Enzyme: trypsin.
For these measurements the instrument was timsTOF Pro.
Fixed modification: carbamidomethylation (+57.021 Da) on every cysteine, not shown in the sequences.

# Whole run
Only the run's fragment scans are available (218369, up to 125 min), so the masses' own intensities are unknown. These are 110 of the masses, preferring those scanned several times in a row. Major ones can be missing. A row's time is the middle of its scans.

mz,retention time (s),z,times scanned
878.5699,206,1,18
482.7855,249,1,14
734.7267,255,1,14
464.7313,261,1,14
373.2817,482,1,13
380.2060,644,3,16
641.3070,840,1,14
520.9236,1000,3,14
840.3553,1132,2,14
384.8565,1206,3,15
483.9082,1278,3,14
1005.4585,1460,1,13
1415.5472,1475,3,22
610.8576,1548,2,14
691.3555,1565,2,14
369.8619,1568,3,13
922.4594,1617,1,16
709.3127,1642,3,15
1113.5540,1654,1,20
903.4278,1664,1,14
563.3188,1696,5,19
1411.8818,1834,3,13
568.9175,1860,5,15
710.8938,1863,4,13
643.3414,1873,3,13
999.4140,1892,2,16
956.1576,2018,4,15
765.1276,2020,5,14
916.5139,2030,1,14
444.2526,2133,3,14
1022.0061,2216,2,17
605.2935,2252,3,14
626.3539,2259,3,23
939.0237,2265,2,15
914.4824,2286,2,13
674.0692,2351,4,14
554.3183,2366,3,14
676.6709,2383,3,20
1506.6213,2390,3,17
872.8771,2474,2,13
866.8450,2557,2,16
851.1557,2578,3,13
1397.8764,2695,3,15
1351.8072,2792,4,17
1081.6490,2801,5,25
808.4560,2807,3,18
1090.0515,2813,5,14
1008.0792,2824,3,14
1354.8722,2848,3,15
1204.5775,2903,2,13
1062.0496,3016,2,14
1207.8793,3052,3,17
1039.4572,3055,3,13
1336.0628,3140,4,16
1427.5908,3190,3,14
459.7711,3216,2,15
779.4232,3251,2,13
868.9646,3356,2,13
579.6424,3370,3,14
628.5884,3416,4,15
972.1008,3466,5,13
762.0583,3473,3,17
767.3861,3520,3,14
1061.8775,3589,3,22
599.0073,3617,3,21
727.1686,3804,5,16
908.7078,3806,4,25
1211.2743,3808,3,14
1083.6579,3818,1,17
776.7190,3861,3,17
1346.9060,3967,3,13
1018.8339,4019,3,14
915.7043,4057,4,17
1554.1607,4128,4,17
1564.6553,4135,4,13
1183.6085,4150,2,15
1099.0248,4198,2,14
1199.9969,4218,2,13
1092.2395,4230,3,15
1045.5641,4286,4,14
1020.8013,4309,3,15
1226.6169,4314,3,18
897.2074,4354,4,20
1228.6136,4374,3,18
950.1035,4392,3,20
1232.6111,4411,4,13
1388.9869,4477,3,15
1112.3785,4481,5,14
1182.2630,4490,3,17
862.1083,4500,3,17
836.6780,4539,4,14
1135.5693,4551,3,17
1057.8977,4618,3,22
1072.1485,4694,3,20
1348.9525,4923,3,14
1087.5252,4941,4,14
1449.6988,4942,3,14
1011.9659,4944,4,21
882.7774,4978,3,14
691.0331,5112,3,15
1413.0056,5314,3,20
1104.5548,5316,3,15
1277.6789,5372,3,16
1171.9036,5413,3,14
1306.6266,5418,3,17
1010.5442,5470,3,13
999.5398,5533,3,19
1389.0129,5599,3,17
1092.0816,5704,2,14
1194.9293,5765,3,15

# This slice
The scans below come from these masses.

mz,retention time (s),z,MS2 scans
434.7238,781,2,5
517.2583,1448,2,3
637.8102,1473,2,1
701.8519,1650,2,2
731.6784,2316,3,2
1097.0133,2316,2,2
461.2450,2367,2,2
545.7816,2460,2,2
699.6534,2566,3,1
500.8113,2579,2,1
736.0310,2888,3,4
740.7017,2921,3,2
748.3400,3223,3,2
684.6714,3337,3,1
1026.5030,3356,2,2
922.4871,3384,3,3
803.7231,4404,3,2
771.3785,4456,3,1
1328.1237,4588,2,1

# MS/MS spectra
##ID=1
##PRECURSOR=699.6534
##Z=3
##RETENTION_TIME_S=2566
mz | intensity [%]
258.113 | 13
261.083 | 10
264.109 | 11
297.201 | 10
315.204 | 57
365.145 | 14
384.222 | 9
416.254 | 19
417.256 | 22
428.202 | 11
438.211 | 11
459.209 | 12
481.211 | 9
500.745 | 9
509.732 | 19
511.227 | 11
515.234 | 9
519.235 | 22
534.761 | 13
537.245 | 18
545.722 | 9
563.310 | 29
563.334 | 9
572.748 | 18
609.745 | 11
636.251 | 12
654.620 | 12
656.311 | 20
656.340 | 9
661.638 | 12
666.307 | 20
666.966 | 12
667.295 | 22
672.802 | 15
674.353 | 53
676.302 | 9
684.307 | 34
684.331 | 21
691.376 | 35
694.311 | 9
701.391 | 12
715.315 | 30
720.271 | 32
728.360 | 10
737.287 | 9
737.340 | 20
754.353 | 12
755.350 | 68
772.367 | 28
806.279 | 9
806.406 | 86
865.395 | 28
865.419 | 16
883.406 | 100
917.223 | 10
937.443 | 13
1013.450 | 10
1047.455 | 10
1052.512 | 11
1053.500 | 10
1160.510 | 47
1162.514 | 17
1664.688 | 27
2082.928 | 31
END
Assignment: EGAAHAFAQYNMDQFTPAK (very strong, 99%)
Ions assigned:
258.11  b3+
315.20  y3+
416.25  y4+
515.23  b10-NH3++
519.24  b6-H2O+
537.25  b6+
563.31  y5+
656.31  a7+
666.31  b7-H2O+
674.35  y6-NH3+
684.31  b7+
691.38  y6+
737.34  b8-H2O+
755.35  b8+
806.41  y7+
865.40  b9-H2O+
883.41  b9+
937.44  y8+
1160.51  b11+
1664.69  b15-NH3+

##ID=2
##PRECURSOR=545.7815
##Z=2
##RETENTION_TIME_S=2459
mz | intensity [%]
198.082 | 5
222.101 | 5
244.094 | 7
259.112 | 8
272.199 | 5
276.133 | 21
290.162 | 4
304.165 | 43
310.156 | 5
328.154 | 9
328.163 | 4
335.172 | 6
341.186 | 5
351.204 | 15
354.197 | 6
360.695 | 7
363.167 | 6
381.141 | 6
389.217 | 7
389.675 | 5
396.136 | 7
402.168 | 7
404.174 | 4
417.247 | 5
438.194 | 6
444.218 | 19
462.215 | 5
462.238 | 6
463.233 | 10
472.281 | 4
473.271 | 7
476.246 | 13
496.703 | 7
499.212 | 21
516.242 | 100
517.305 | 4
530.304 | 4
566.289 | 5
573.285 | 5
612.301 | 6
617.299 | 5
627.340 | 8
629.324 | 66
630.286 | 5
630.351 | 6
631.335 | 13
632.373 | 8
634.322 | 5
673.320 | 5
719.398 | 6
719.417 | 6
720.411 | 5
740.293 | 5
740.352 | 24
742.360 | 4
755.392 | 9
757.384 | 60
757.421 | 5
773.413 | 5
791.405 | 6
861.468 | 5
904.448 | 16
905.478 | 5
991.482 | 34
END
Assignment: VSFQLPDER (very strong, 99%)
Ions assigned:
276.13  int. FQ
304.17  y2+
363.17  int. SFQ
389.22  int. FQL
402.17  y3-NH3+
444.22  b4-H2O+
462.24  b4+
499.21  y4-NH3+
516.24  y4+
612.30  y5-NH3+
629.32  y5+
740.35  y6-NH3+
757.38  y6+
904.45  y7+
991.48  y8+

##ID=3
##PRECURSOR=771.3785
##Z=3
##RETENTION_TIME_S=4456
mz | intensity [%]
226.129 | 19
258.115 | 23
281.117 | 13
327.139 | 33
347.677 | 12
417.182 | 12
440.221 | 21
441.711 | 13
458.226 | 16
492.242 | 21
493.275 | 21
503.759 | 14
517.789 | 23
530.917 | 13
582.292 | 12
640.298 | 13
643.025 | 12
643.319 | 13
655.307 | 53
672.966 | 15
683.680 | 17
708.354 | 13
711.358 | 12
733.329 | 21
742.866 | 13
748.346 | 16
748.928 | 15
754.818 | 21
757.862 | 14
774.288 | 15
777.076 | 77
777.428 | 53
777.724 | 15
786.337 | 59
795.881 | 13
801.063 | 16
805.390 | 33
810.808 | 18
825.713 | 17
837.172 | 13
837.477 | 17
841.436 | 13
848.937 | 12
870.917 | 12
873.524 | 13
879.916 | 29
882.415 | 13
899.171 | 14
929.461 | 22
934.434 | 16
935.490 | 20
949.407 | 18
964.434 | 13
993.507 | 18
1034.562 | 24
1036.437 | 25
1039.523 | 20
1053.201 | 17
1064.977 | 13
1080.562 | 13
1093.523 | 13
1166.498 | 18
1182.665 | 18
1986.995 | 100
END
Assignment: YYILRPEVIESYMYMWR (very strong, 99%)
Ions assigned:
327.14  b2+
440.22  b3+
492.24  y3+
517.79  b8++
655.31  y4+
786.34  y5+
935.49  b7+
949.41  y6+
993.51  y15++
1034.56  b8+
1036.44  y7+

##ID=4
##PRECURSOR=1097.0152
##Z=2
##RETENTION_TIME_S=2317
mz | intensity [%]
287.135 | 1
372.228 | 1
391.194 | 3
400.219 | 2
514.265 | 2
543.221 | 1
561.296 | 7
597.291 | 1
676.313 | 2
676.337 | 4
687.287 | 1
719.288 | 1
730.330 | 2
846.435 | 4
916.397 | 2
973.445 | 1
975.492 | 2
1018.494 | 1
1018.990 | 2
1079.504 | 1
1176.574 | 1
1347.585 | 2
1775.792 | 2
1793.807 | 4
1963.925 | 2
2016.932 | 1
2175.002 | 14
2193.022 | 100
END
Assignment: TAGLNGTDGETTTQGLDGLSER (strong, 85%)
Ions assigned:
287.14  y2-NH3+
391.19  y3+
514.27  b6+
561.30  y5+
597.29  b7-H2O+
676.34  y6+
730.33  b8+
846.44  y8+
916.40  b10+
973.45  y19-H2O++
1176.57  y11+
1347.59  b14+
1963.93  y19+
2193.02  precursor+

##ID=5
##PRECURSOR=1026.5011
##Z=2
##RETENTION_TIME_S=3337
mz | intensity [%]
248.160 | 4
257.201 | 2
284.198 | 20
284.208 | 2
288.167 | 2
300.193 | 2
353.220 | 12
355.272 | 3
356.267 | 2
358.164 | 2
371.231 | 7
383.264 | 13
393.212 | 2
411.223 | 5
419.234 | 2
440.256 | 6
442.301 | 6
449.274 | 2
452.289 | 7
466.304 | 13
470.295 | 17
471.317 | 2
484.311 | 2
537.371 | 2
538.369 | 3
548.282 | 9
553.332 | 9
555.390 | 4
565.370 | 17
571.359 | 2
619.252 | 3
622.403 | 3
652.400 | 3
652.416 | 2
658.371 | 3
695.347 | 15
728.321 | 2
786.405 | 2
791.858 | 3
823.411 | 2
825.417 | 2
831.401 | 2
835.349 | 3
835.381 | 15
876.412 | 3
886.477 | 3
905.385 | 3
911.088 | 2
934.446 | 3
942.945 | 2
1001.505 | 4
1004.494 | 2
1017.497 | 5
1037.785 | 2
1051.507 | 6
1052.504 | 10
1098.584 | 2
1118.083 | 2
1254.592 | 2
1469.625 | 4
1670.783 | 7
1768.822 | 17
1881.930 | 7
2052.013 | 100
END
Assignment: GLIVSLSTDDPMQFHYTK (very strong, 99%)
Ions assigned:
248.16  y2+
284.20  b3+
300.19  int. IVS
355.27  a4+
383.26  b4+
393.21  y3-H2O+
411.22  y3+
442.30  a5+
452.29  b5-H2O+
470.30  b5+
548.28  y4+
565.37  b6-H2O+
652.40  b7-H2O+
695.35  y5+
791.86  y13++
823.41  y6+
835.38  y14++
876.41  y15-NH3++
886.48  b9+
1001.51  b10+
1017.50  precursor-H2O++
1051.51  y8+
1098.58  b11+
1469.63  y12+
1768.82  y15+
1881.93  y16+
2052.01  precursor+

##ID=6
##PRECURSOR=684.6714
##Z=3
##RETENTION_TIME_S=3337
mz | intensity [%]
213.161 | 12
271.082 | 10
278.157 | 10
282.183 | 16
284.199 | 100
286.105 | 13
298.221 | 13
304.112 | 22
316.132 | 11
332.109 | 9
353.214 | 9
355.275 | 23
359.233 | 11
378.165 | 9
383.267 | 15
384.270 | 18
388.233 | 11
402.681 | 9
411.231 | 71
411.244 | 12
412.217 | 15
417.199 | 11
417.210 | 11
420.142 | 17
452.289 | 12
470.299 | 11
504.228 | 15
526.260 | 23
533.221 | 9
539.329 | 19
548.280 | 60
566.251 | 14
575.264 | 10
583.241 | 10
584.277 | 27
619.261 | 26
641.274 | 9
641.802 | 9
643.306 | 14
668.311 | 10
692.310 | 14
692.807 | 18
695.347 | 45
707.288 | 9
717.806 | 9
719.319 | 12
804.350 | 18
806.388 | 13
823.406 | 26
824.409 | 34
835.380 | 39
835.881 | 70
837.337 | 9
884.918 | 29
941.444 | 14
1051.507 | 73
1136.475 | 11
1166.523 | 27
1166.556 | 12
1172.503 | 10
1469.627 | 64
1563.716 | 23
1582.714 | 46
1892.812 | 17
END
The same neutral mass as scan 5, at another charge and at about the same time. The peaks in common include that scan's b5+, y3+, y4+, y5+, y6+, y8+, y12+ and y14++.
Assignment: GLIVSLSTDDPMQFHYTK (very strong, 99%)
Ions assigned:
213.16  int. IV
284.20  b3+
286.11  int. STD-H2O
304.11  int. STD
332.11  int. TDD
383.27  b4+
411.23  y3+
417.20  int. LSTD
452.29  b5-H2O+
470.30  b5+
504.23  int. PMQF
526.26  y8++
548.28  y4+
575.26  y9-NH3++
641.27  y10++
695.35  y5+
804.35  int. PMQFHY
806.39  y6-NH3+
823.41  y6+
835.38  y14++
835.88  y14++ isotope
884.92  y15++
941.44  y16++
1051.51  y8+
1166.52  y9+
1469.63  y12+
1582.71  y13+

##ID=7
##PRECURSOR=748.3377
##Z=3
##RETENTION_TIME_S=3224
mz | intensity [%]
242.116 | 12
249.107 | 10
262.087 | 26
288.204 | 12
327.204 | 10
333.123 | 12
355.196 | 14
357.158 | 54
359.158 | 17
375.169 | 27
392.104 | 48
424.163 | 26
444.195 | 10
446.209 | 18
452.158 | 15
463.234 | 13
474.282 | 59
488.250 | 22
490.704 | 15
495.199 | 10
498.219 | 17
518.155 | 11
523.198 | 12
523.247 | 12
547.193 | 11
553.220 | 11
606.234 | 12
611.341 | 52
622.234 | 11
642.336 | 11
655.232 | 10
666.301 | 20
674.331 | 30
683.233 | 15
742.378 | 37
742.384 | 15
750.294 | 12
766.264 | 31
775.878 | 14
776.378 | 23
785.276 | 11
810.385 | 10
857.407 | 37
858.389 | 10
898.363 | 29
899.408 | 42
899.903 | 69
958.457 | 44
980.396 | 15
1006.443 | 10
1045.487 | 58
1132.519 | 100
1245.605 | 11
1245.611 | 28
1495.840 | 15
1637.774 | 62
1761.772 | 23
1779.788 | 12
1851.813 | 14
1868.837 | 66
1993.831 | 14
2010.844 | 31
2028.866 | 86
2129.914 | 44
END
Assignment: LTCACSGITLSSSYMHWIR (strong, 90%)
Ions assigned:
288.20  y2+
357.16  b3-H2O+
375.17  b3+
446.21  b4+
474.28  y3+
606.23  b5+
611.34  y4+
742.38  y5+
750.29  b7+
775.88  y13++
776.38  y13++ isotope
899.41  y15++
899.90  y15++ isotope
1006.44  y17-NH3++

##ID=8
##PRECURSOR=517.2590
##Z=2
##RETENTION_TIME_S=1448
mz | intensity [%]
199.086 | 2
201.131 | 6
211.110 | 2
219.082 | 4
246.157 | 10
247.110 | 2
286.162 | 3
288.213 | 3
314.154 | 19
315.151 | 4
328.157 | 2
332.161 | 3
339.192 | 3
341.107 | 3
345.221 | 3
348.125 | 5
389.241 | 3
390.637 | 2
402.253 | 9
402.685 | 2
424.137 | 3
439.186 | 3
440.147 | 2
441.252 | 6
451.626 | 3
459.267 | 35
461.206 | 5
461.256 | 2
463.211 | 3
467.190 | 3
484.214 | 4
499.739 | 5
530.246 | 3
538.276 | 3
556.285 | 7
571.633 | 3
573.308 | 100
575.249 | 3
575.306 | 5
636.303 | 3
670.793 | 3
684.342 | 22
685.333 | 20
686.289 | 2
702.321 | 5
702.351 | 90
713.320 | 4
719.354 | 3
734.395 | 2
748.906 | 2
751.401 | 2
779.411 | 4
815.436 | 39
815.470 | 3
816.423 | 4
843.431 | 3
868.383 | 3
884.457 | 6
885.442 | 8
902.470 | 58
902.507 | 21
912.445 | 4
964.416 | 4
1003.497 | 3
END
Assignment: M(ox)ALENGGVGR(me) (strong, 90%)
Ions assigned:
219.08  b2+
246.16  y2+
314.15  b3-H2O+
332.16  b3+
345.22  y3+
459.27  y5+
461.21  b4+
556.29  y6-NH3+
573.31  y6+
575.25  b5+
684.34  y7-H2O+
685.33  y7-NH3+
702.35  y7+
815.44  y8+

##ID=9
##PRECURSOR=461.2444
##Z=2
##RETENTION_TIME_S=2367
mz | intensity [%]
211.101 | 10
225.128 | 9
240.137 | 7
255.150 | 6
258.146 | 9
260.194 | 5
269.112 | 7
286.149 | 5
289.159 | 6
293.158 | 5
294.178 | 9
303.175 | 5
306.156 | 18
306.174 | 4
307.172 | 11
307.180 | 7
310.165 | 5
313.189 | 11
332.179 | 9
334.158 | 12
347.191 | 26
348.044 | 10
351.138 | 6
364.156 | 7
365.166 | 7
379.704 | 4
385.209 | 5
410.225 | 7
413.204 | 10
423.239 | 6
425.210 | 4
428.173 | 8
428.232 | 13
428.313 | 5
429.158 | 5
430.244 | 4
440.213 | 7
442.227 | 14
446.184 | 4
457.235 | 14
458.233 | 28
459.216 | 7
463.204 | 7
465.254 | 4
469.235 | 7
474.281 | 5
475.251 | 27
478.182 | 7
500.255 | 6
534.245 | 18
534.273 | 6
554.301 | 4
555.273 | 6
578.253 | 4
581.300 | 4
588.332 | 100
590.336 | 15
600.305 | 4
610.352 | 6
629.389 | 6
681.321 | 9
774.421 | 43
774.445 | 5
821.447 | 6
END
Assignment: FWLQAEK (strong, 85%)
Ions assigned:
258.15  y2-H2O+
306.16  a2+
313.19  int. LQA
334.16  b2+
347.19  y3+
428.23  int. WLQ
442.23  int. LQAE
457.24  y4-H2O+
458.23  y4-NH3+
475.25  y4+
588.33  y5+
774.42  y6+

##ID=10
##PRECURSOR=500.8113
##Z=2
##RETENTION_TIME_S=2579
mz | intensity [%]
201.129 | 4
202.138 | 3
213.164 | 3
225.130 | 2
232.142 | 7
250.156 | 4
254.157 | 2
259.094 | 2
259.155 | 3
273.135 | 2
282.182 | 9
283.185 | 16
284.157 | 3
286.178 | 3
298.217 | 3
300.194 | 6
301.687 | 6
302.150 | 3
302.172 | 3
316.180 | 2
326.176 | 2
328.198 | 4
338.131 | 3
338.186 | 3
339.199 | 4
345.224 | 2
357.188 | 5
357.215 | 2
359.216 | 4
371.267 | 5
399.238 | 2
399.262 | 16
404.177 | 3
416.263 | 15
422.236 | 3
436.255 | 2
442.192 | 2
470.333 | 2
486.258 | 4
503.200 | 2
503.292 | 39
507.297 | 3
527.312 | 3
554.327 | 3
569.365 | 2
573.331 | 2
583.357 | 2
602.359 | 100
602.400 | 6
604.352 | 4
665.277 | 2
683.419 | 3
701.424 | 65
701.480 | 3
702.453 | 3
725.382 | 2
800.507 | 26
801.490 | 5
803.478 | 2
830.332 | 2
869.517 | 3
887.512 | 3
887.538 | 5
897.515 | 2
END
Assignment: LSVVVSALGR (very strong, 99%)
Ions assigned:
232.14  y2+
282.18  b3-H2O+
286.18  int. SVV
300.19  b3+
301.69  y6++
328.20  y3-NH3+
345.22  y3+
357.22  int. VVSA
371.27  a4+
399.24  y4-NH3+
399.26  b4+
416.26  y4+
486.26  y5-NH3+
503.29  y5+
602.36  y6+
683.42  y7-H2O+
701.42  y7+
800.51  y8+
869.52  y9-H2O+
887.54  y9+

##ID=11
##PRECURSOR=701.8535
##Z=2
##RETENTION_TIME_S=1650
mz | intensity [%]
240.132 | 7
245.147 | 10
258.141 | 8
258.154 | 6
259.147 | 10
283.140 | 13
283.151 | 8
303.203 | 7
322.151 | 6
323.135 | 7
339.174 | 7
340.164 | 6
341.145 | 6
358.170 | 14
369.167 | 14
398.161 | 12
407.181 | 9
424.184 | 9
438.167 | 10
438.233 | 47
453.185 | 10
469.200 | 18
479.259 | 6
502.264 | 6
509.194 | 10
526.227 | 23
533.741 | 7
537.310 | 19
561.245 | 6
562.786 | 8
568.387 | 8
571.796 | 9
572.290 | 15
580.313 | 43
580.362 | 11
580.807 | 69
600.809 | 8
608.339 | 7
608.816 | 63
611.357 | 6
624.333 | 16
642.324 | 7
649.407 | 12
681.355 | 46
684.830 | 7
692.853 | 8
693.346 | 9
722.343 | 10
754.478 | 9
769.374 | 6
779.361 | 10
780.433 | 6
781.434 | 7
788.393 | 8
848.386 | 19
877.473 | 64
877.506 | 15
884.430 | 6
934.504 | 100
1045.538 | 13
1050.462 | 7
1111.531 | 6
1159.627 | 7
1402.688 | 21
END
Assignment: DAGPQGPVGSVYQK (very strong, 99%)
Ions assigned:
258.14  y2-NH3+
283.14  int. GPQ
323.14  b4-H2O+
341.15  b4+
438.23  y3+
469.20  b5+
479.26  int. PQGPV
509.19  b6-NH3+
526.23  b6+
537.31  y4+
571.80  y11-NH3++
580.31  y11++
608.82  y12++
624.33  y5+
681.36  y6+
692.85  precursor-H2O++
693.35  precursor-NH3++
722.34  b8+
779.36  b9+
780.43  y7+
848.39  b10-H2O+
877.47  y8+
934.50  y9+
1045.54  y10-NH3+
1159.63  y11+
1402.69  precursor+

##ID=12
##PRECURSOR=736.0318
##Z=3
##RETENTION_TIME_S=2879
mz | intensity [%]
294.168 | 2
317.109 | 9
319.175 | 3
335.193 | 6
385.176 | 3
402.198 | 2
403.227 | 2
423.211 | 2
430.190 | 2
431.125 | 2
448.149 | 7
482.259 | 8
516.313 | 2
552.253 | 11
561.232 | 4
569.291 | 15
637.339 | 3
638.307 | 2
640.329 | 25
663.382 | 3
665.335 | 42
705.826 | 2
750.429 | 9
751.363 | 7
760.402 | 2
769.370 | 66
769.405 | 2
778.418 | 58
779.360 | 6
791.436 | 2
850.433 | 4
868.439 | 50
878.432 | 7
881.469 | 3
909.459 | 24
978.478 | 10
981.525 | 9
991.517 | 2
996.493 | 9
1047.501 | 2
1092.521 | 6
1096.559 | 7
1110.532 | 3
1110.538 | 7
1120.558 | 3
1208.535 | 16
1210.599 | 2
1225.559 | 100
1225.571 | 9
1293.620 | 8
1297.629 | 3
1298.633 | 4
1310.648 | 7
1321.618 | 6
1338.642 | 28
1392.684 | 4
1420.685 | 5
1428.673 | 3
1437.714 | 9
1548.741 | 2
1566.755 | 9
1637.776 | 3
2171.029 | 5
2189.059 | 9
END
Assignment: M(ox)HQKIDVIDEERYD(me)LGSK (very weak, 10%) / M(ox)HQKIDVIDE(me)ERYDLGSK (very weak, 10%) / M(ox)HQKIDVIDEE(me)RYDLGSK (very weak, 10%) / M(ox)HQKIDVIDEER(me)YDLGSK (very weak, 5%)
These differ only in where the modification sits.
Ions assigned (top candidate):
482.26  b8-H2O++
751.36  b6-H2O+
769.37  b6+
850.43  b7-H2O+
868.44  b7+
978.48  b16-NH3++
981.53  b8+
1092.52  y9-H2O+
1096.56  b9+
1110.54  y9+
1208.54  y10-NH3+
1225.57  b10+
1321.62  y11-NH3+
1338.64  y11+
1420.69  y12-NH3+
1437.71  y12+

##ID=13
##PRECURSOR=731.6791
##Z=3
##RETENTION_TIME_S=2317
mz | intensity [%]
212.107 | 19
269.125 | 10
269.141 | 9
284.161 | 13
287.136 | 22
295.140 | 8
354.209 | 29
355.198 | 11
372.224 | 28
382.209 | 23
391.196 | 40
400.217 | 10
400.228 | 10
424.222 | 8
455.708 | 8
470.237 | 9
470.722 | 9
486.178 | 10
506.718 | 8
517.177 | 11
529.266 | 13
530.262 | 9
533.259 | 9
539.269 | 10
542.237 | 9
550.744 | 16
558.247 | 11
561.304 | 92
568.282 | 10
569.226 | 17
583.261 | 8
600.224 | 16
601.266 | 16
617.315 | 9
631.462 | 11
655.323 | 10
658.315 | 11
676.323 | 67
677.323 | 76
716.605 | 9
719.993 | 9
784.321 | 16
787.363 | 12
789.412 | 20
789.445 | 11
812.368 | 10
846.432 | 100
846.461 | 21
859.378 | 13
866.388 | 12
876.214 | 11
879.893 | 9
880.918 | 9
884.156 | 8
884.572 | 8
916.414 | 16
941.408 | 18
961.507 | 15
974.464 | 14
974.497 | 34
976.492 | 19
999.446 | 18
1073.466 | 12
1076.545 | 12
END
The same neutral mass as scan 4, at another charge and at about the same time. Shared peaks include that scan's b10+, y3+, y5+, y6+ and y8+.
Assignment: TAGLNGTDGETTTQGLDGLSER (strong, 90%)
Ions assigned:
212.11  b3-H2O+
287.14  y2-NH3+
391.20  y3+
529.27  y10-H2O++
561.30  y5+
658.32  y6-H2O+
676.32  y6+
787.36  b9+
789.41  y7+
846.43  y8+
916.41  b10+
974.50  y9+
999.45  b11-H2O+

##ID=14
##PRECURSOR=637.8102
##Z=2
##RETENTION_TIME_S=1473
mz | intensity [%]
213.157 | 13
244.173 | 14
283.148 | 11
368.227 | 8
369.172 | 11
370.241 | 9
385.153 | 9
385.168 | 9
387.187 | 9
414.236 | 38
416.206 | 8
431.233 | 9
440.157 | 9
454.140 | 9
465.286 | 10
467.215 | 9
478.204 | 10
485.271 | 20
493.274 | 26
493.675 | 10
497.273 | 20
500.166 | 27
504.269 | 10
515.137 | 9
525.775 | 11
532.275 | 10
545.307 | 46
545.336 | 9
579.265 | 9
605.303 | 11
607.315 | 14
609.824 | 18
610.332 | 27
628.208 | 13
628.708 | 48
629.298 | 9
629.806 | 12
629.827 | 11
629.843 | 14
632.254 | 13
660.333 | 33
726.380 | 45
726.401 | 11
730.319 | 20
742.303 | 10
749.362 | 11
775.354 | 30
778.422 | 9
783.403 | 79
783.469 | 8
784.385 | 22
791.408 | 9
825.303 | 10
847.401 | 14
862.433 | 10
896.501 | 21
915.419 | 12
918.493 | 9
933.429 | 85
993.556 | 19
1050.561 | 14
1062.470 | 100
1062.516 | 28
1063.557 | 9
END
Assignment: VLESADDIQER (very strong, 98%)
Ions assigned:
213.16  b2+
467.22  y8++
545.31  y4+
579.27  y10-H2O++
629.30  precursor-NH3++
660.33  y5+
730.32  b7+
775.35  y6+
915.42  y8-H2O+
933.43  y8+
1062.47  y9+

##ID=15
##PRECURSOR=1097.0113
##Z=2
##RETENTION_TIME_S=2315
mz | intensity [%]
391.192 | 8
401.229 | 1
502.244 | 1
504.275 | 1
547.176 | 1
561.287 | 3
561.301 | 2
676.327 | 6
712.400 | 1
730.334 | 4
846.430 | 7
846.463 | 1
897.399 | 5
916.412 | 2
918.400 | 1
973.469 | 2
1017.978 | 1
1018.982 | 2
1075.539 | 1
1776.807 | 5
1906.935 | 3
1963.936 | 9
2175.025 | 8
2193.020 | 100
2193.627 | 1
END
The same neutral mass as scan 13, in a different charge state and at about the same time. Recurring here: scan 13's b10+, y3+, y5+, y6+ and y8+.
Assignment: TAGLNGTDGETTTQGLDGLSER (strong, 90%)
Ions assigned:
391.19  y3+
504.28  y4+
561.30  y5+
676.33  y6+
730.33  b8+
846.43  y8+
916.41  b10+
973.47  y19-H2O++
1075.54  y10+
1963.94  y19+
2193.02  precursor+

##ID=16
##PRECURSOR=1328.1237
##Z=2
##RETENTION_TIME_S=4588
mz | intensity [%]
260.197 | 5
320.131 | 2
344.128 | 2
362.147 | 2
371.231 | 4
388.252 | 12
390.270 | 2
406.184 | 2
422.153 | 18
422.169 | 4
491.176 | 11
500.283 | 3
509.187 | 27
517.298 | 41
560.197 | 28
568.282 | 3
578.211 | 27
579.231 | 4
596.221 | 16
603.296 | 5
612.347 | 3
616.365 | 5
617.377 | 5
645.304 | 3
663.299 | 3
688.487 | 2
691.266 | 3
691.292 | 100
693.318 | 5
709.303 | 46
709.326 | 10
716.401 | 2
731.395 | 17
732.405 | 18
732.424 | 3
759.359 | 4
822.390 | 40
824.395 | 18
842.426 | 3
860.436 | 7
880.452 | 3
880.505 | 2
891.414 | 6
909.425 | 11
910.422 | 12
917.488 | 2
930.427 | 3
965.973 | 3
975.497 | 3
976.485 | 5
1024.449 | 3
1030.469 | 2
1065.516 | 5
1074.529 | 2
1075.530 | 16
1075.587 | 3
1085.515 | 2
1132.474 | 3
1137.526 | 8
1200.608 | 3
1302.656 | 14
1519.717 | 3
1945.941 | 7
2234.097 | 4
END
Assignment: (ac)-SEYSSLLSDLSENITNEDLDQLK (very strong, 99%)
Ions assigned:
260.20  y2+
371.23  y3-NH3+
388.25  y3+
422.15  b3+
491.18  b4-H2O+
509.19  b4+
578.21  b5-H2O+
596.22  b5+
616.37  y5+
691.29  b6-H2O+
709.30  b6+
731.40  y6+
822.39  b7+
842.43  y7-H2O+
860.44  y7+
891.41  b8-H2O+
909.43  b8+
910.42  b8+ isotope
1024.45  b9+
1065.52  y19-NH3++
1075.53  y9+
1137.53  b10+
1302.66  y11+
2234.10  y20+

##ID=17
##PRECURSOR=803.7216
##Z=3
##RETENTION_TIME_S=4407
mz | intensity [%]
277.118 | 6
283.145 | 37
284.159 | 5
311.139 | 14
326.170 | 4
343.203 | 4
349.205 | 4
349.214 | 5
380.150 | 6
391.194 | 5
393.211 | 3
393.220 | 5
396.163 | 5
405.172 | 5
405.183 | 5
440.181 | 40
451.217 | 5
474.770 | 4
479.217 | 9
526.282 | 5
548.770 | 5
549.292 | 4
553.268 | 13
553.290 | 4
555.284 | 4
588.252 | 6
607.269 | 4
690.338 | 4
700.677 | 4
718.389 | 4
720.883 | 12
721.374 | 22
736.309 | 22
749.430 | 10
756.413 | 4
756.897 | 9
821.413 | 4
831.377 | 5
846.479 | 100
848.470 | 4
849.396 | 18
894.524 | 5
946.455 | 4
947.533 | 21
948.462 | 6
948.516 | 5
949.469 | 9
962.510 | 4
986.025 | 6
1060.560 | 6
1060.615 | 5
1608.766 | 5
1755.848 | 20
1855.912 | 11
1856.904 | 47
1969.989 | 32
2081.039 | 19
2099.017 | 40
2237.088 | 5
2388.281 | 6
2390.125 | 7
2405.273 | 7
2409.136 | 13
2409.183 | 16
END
Assignment: YFEITDEAPFVHYLSTFTTK (strong, 90%)
Ions assigned:
283.15  a2+
311.14  b2+
349.21  y3+
440.18  b3+
451.22  int. TFTT
549.29  y9++
553.27  b4+
720.88  y12++
756.41  y13++
948.46  b16-H2O++
1755.85  y15+
1856.90  y16+
1969.99  y17+
2081.04  y18-H2O+
2099.02  y18+

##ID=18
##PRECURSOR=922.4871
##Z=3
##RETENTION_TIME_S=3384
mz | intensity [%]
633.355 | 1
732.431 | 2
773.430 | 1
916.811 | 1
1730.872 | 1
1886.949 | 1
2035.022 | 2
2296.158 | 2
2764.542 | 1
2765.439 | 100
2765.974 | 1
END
Assignment: EDLNSTKATPTTLQPSLSPRTPGTPR (weak, 40%)
Ions assigned:
633.36  y12++
916.81  precursor-NH3+++
2765.44  precursor+

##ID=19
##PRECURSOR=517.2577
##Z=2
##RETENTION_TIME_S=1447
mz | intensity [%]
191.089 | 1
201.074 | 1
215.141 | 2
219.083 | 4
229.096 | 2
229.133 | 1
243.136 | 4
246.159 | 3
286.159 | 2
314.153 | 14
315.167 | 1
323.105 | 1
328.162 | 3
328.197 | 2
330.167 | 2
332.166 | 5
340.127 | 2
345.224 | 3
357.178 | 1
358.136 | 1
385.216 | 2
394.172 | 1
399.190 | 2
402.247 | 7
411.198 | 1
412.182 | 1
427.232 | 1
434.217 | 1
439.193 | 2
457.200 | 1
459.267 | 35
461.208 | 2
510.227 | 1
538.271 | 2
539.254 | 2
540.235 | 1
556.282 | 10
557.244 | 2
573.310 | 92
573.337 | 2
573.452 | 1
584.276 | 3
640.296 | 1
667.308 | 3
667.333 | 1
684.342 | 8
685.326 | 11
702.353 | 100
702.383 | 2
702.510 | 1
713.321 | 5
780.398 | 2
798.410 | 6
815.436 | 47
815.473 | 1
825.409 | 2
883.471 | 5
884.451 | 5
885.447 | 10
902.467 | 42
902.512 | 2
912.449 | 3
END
Same precursor as scan 8 and at about the same time. Recurring here: that scan's b3+, b4+, y2+, y3+, y5+, y6+, y7+ and y8+.
Assignment: M(ox)ALENGGVGR(me) (strong, 90%)
Ions assigned:
215.14  int. LE-CO
219.08  b2+
229.13  y2-NH3+
243.14  int. LE
246.16  y2+
314.15  b3-H2O+
328.16  int. NGGV
328.20  y3-NH3+
332.17  b3+
345.22  y3+
357.18  int. LEN
358.14  int. ENGG
385.22  y4-NH3+
402.25  y4+
459.27  y5+
461.21  b4+
556.28  y6-NH3+
557.24  b5-H2O+
573.31  y6+
684.34  y7-H2O+
685.33  y7-NH3+
702.35  y7+
798.41  y8-NH3+
815.44  y8+

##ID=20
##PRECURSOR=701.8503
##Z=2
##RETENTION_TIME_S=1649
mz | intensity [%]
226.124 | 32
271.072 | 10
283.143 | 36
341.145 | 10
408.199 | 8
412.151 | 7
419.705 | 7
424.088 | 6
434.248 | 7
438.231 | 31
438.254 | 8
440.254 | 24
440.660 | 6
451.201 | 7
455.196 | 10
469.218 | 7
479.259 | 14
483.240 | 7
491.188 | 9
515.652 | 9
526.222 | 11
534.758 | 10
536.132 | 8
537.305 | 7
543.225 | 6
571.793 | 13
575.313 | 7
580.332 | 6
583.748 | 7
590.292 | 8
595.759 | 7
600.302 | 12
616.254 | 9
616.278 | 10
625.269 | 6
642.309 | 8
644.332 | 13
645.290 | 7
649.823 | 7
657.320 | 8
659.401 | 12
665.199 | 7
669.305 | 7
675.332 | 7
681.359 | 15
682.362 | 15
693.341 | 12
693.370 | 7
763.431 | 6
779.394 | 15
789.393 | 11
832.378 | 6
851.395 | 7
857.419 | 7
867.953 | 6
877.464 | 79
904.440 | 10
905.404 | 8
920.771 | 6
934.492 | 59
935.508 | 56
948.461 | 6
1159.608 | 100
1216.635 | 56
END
Same precursor as scan 11 and at about the same time. The peaks in common include scan 11's b4+, b6+, y3+, y4+, y6+, y8+, y9+ and y11+.
Assignment: DAGPQGPVGSVYQK (very strong, 99%)
Ions assigned:
341.15  b4+
438.23  y3+
451.20  b5-H2O+
479.26  int. PQGPV
526.22  b6+
537.31  y4+
571.79  y11-NH3++
600.30  y12-NH3++
644.33  y13++
681.36  y6+
693.34  precursor-NH3++
877.46  y8+
934.49  y9+
948.46  b11-NH3+
1159.61  y11+
1216.64  y12+

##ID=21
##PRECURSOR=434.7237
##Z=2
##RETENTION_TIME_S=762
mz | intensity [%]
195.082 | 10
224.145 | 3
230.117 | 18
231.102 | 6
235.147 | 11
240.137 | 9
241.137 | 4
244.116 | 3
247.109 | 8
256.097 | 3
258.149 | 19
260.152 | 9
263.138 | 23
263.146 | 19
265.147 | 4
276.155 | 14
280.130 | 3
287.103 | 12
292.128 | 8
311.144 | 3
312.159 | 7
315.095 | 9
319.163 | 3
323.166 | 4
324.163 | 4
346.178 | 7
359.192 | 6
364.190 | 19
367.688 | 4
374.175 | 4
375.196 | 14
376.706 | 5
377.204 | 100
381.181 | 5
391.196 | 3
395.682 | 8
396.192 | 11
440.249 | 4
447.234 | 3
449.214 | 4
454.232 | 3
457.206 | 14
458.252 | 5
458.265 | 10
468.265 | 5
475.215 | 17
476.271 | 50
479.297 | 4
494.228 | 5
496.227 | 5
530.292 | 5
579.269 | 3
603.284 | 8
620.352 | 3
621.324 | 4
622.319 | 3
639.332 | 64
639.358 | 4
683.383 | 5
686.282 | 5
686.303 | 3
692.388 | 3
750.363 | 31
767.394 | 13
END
Assignment: TQYVTEK (very strong, 98%)
Ions assigned:
230.12  b2+
258.15  y2-H2O+
263.14  int. YV
276.16  y2+
292.13  int. QY
359.19  y3-H2O+
375.20  y6-H2O++
377.20  y3+
391.20  int. QYV
458.27  y4-H2O+
475.22  b4-NH3+
476.27  y4+
621.32  y5-H2O+
639.33  y5+
750.36  y6-NH3+
767.39  y6+

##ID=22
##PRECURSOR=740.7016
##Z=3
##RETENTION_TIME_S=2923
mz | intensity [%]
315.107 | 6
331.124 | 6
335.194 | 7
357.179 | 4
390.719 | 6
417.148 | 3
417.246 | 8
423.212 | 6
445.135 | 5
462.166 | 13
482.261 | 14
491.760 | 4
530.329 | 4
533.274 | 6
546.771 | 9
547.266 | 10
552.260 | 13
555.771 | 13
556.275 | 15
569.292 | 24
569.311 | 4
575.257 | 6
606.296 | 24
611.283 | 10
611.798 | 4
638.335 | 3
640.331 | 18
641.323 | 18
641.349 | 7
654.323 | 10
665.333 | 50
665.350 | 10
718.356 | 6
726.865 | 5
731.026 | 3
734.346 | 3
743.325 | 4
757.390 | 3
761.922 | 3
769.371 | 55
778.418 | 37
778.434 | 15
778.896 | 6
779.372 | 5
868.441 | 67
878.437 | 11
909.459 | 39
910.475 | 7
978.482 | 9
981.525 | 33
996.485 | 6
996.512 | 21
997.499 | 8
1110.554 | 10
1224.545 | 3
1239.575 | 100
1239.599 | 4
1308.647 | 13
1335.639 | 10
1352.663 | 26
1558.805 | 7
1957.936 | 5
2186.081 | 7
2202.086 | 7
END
Assignment: none found

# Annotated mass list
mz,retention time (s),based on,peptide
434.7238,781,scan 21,TQYVTEK
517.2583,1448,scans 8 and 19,M(ox)ALENGGVGR(me)
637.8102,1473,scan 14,VLESADDIQER
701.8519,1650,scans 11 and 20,DAGPQGPVGSVYQK
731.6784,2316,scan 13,TAGLNGTDGETTTQGLDGLSER
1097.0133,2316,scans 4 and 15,TAGLNGTDGETTTQGLDGLSER
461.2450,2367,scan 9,FWLQAEK
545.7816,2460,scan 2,VSFQLPDER
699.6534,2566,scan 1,EGAAHAFAQYNMDQFTPAK
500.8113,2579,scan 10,LSVVVSALGR
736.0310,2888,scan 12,M(ox)HQKIDVIDEERYD(me)LGSK (only a guess)
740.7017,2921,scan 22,not assigned
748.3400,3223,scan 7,LTCACSGITLSSSYMHWIR
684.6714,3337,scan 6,GLIVSLSTDDPMQFHYTK
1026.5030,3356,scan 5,GLIVSLSTDDPMQFHYTK
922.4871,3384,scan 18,EDLNSTKATPTTLQPSLSPRTPGTPR (only a guess)
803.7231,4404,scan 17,YFEITDEAPFVHYLSTFTTK
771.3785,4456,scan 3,YYILRPEVIESYMYMWR
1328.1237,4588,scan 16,(ac)-SEYSSLLSDLSENITNEDLDQLK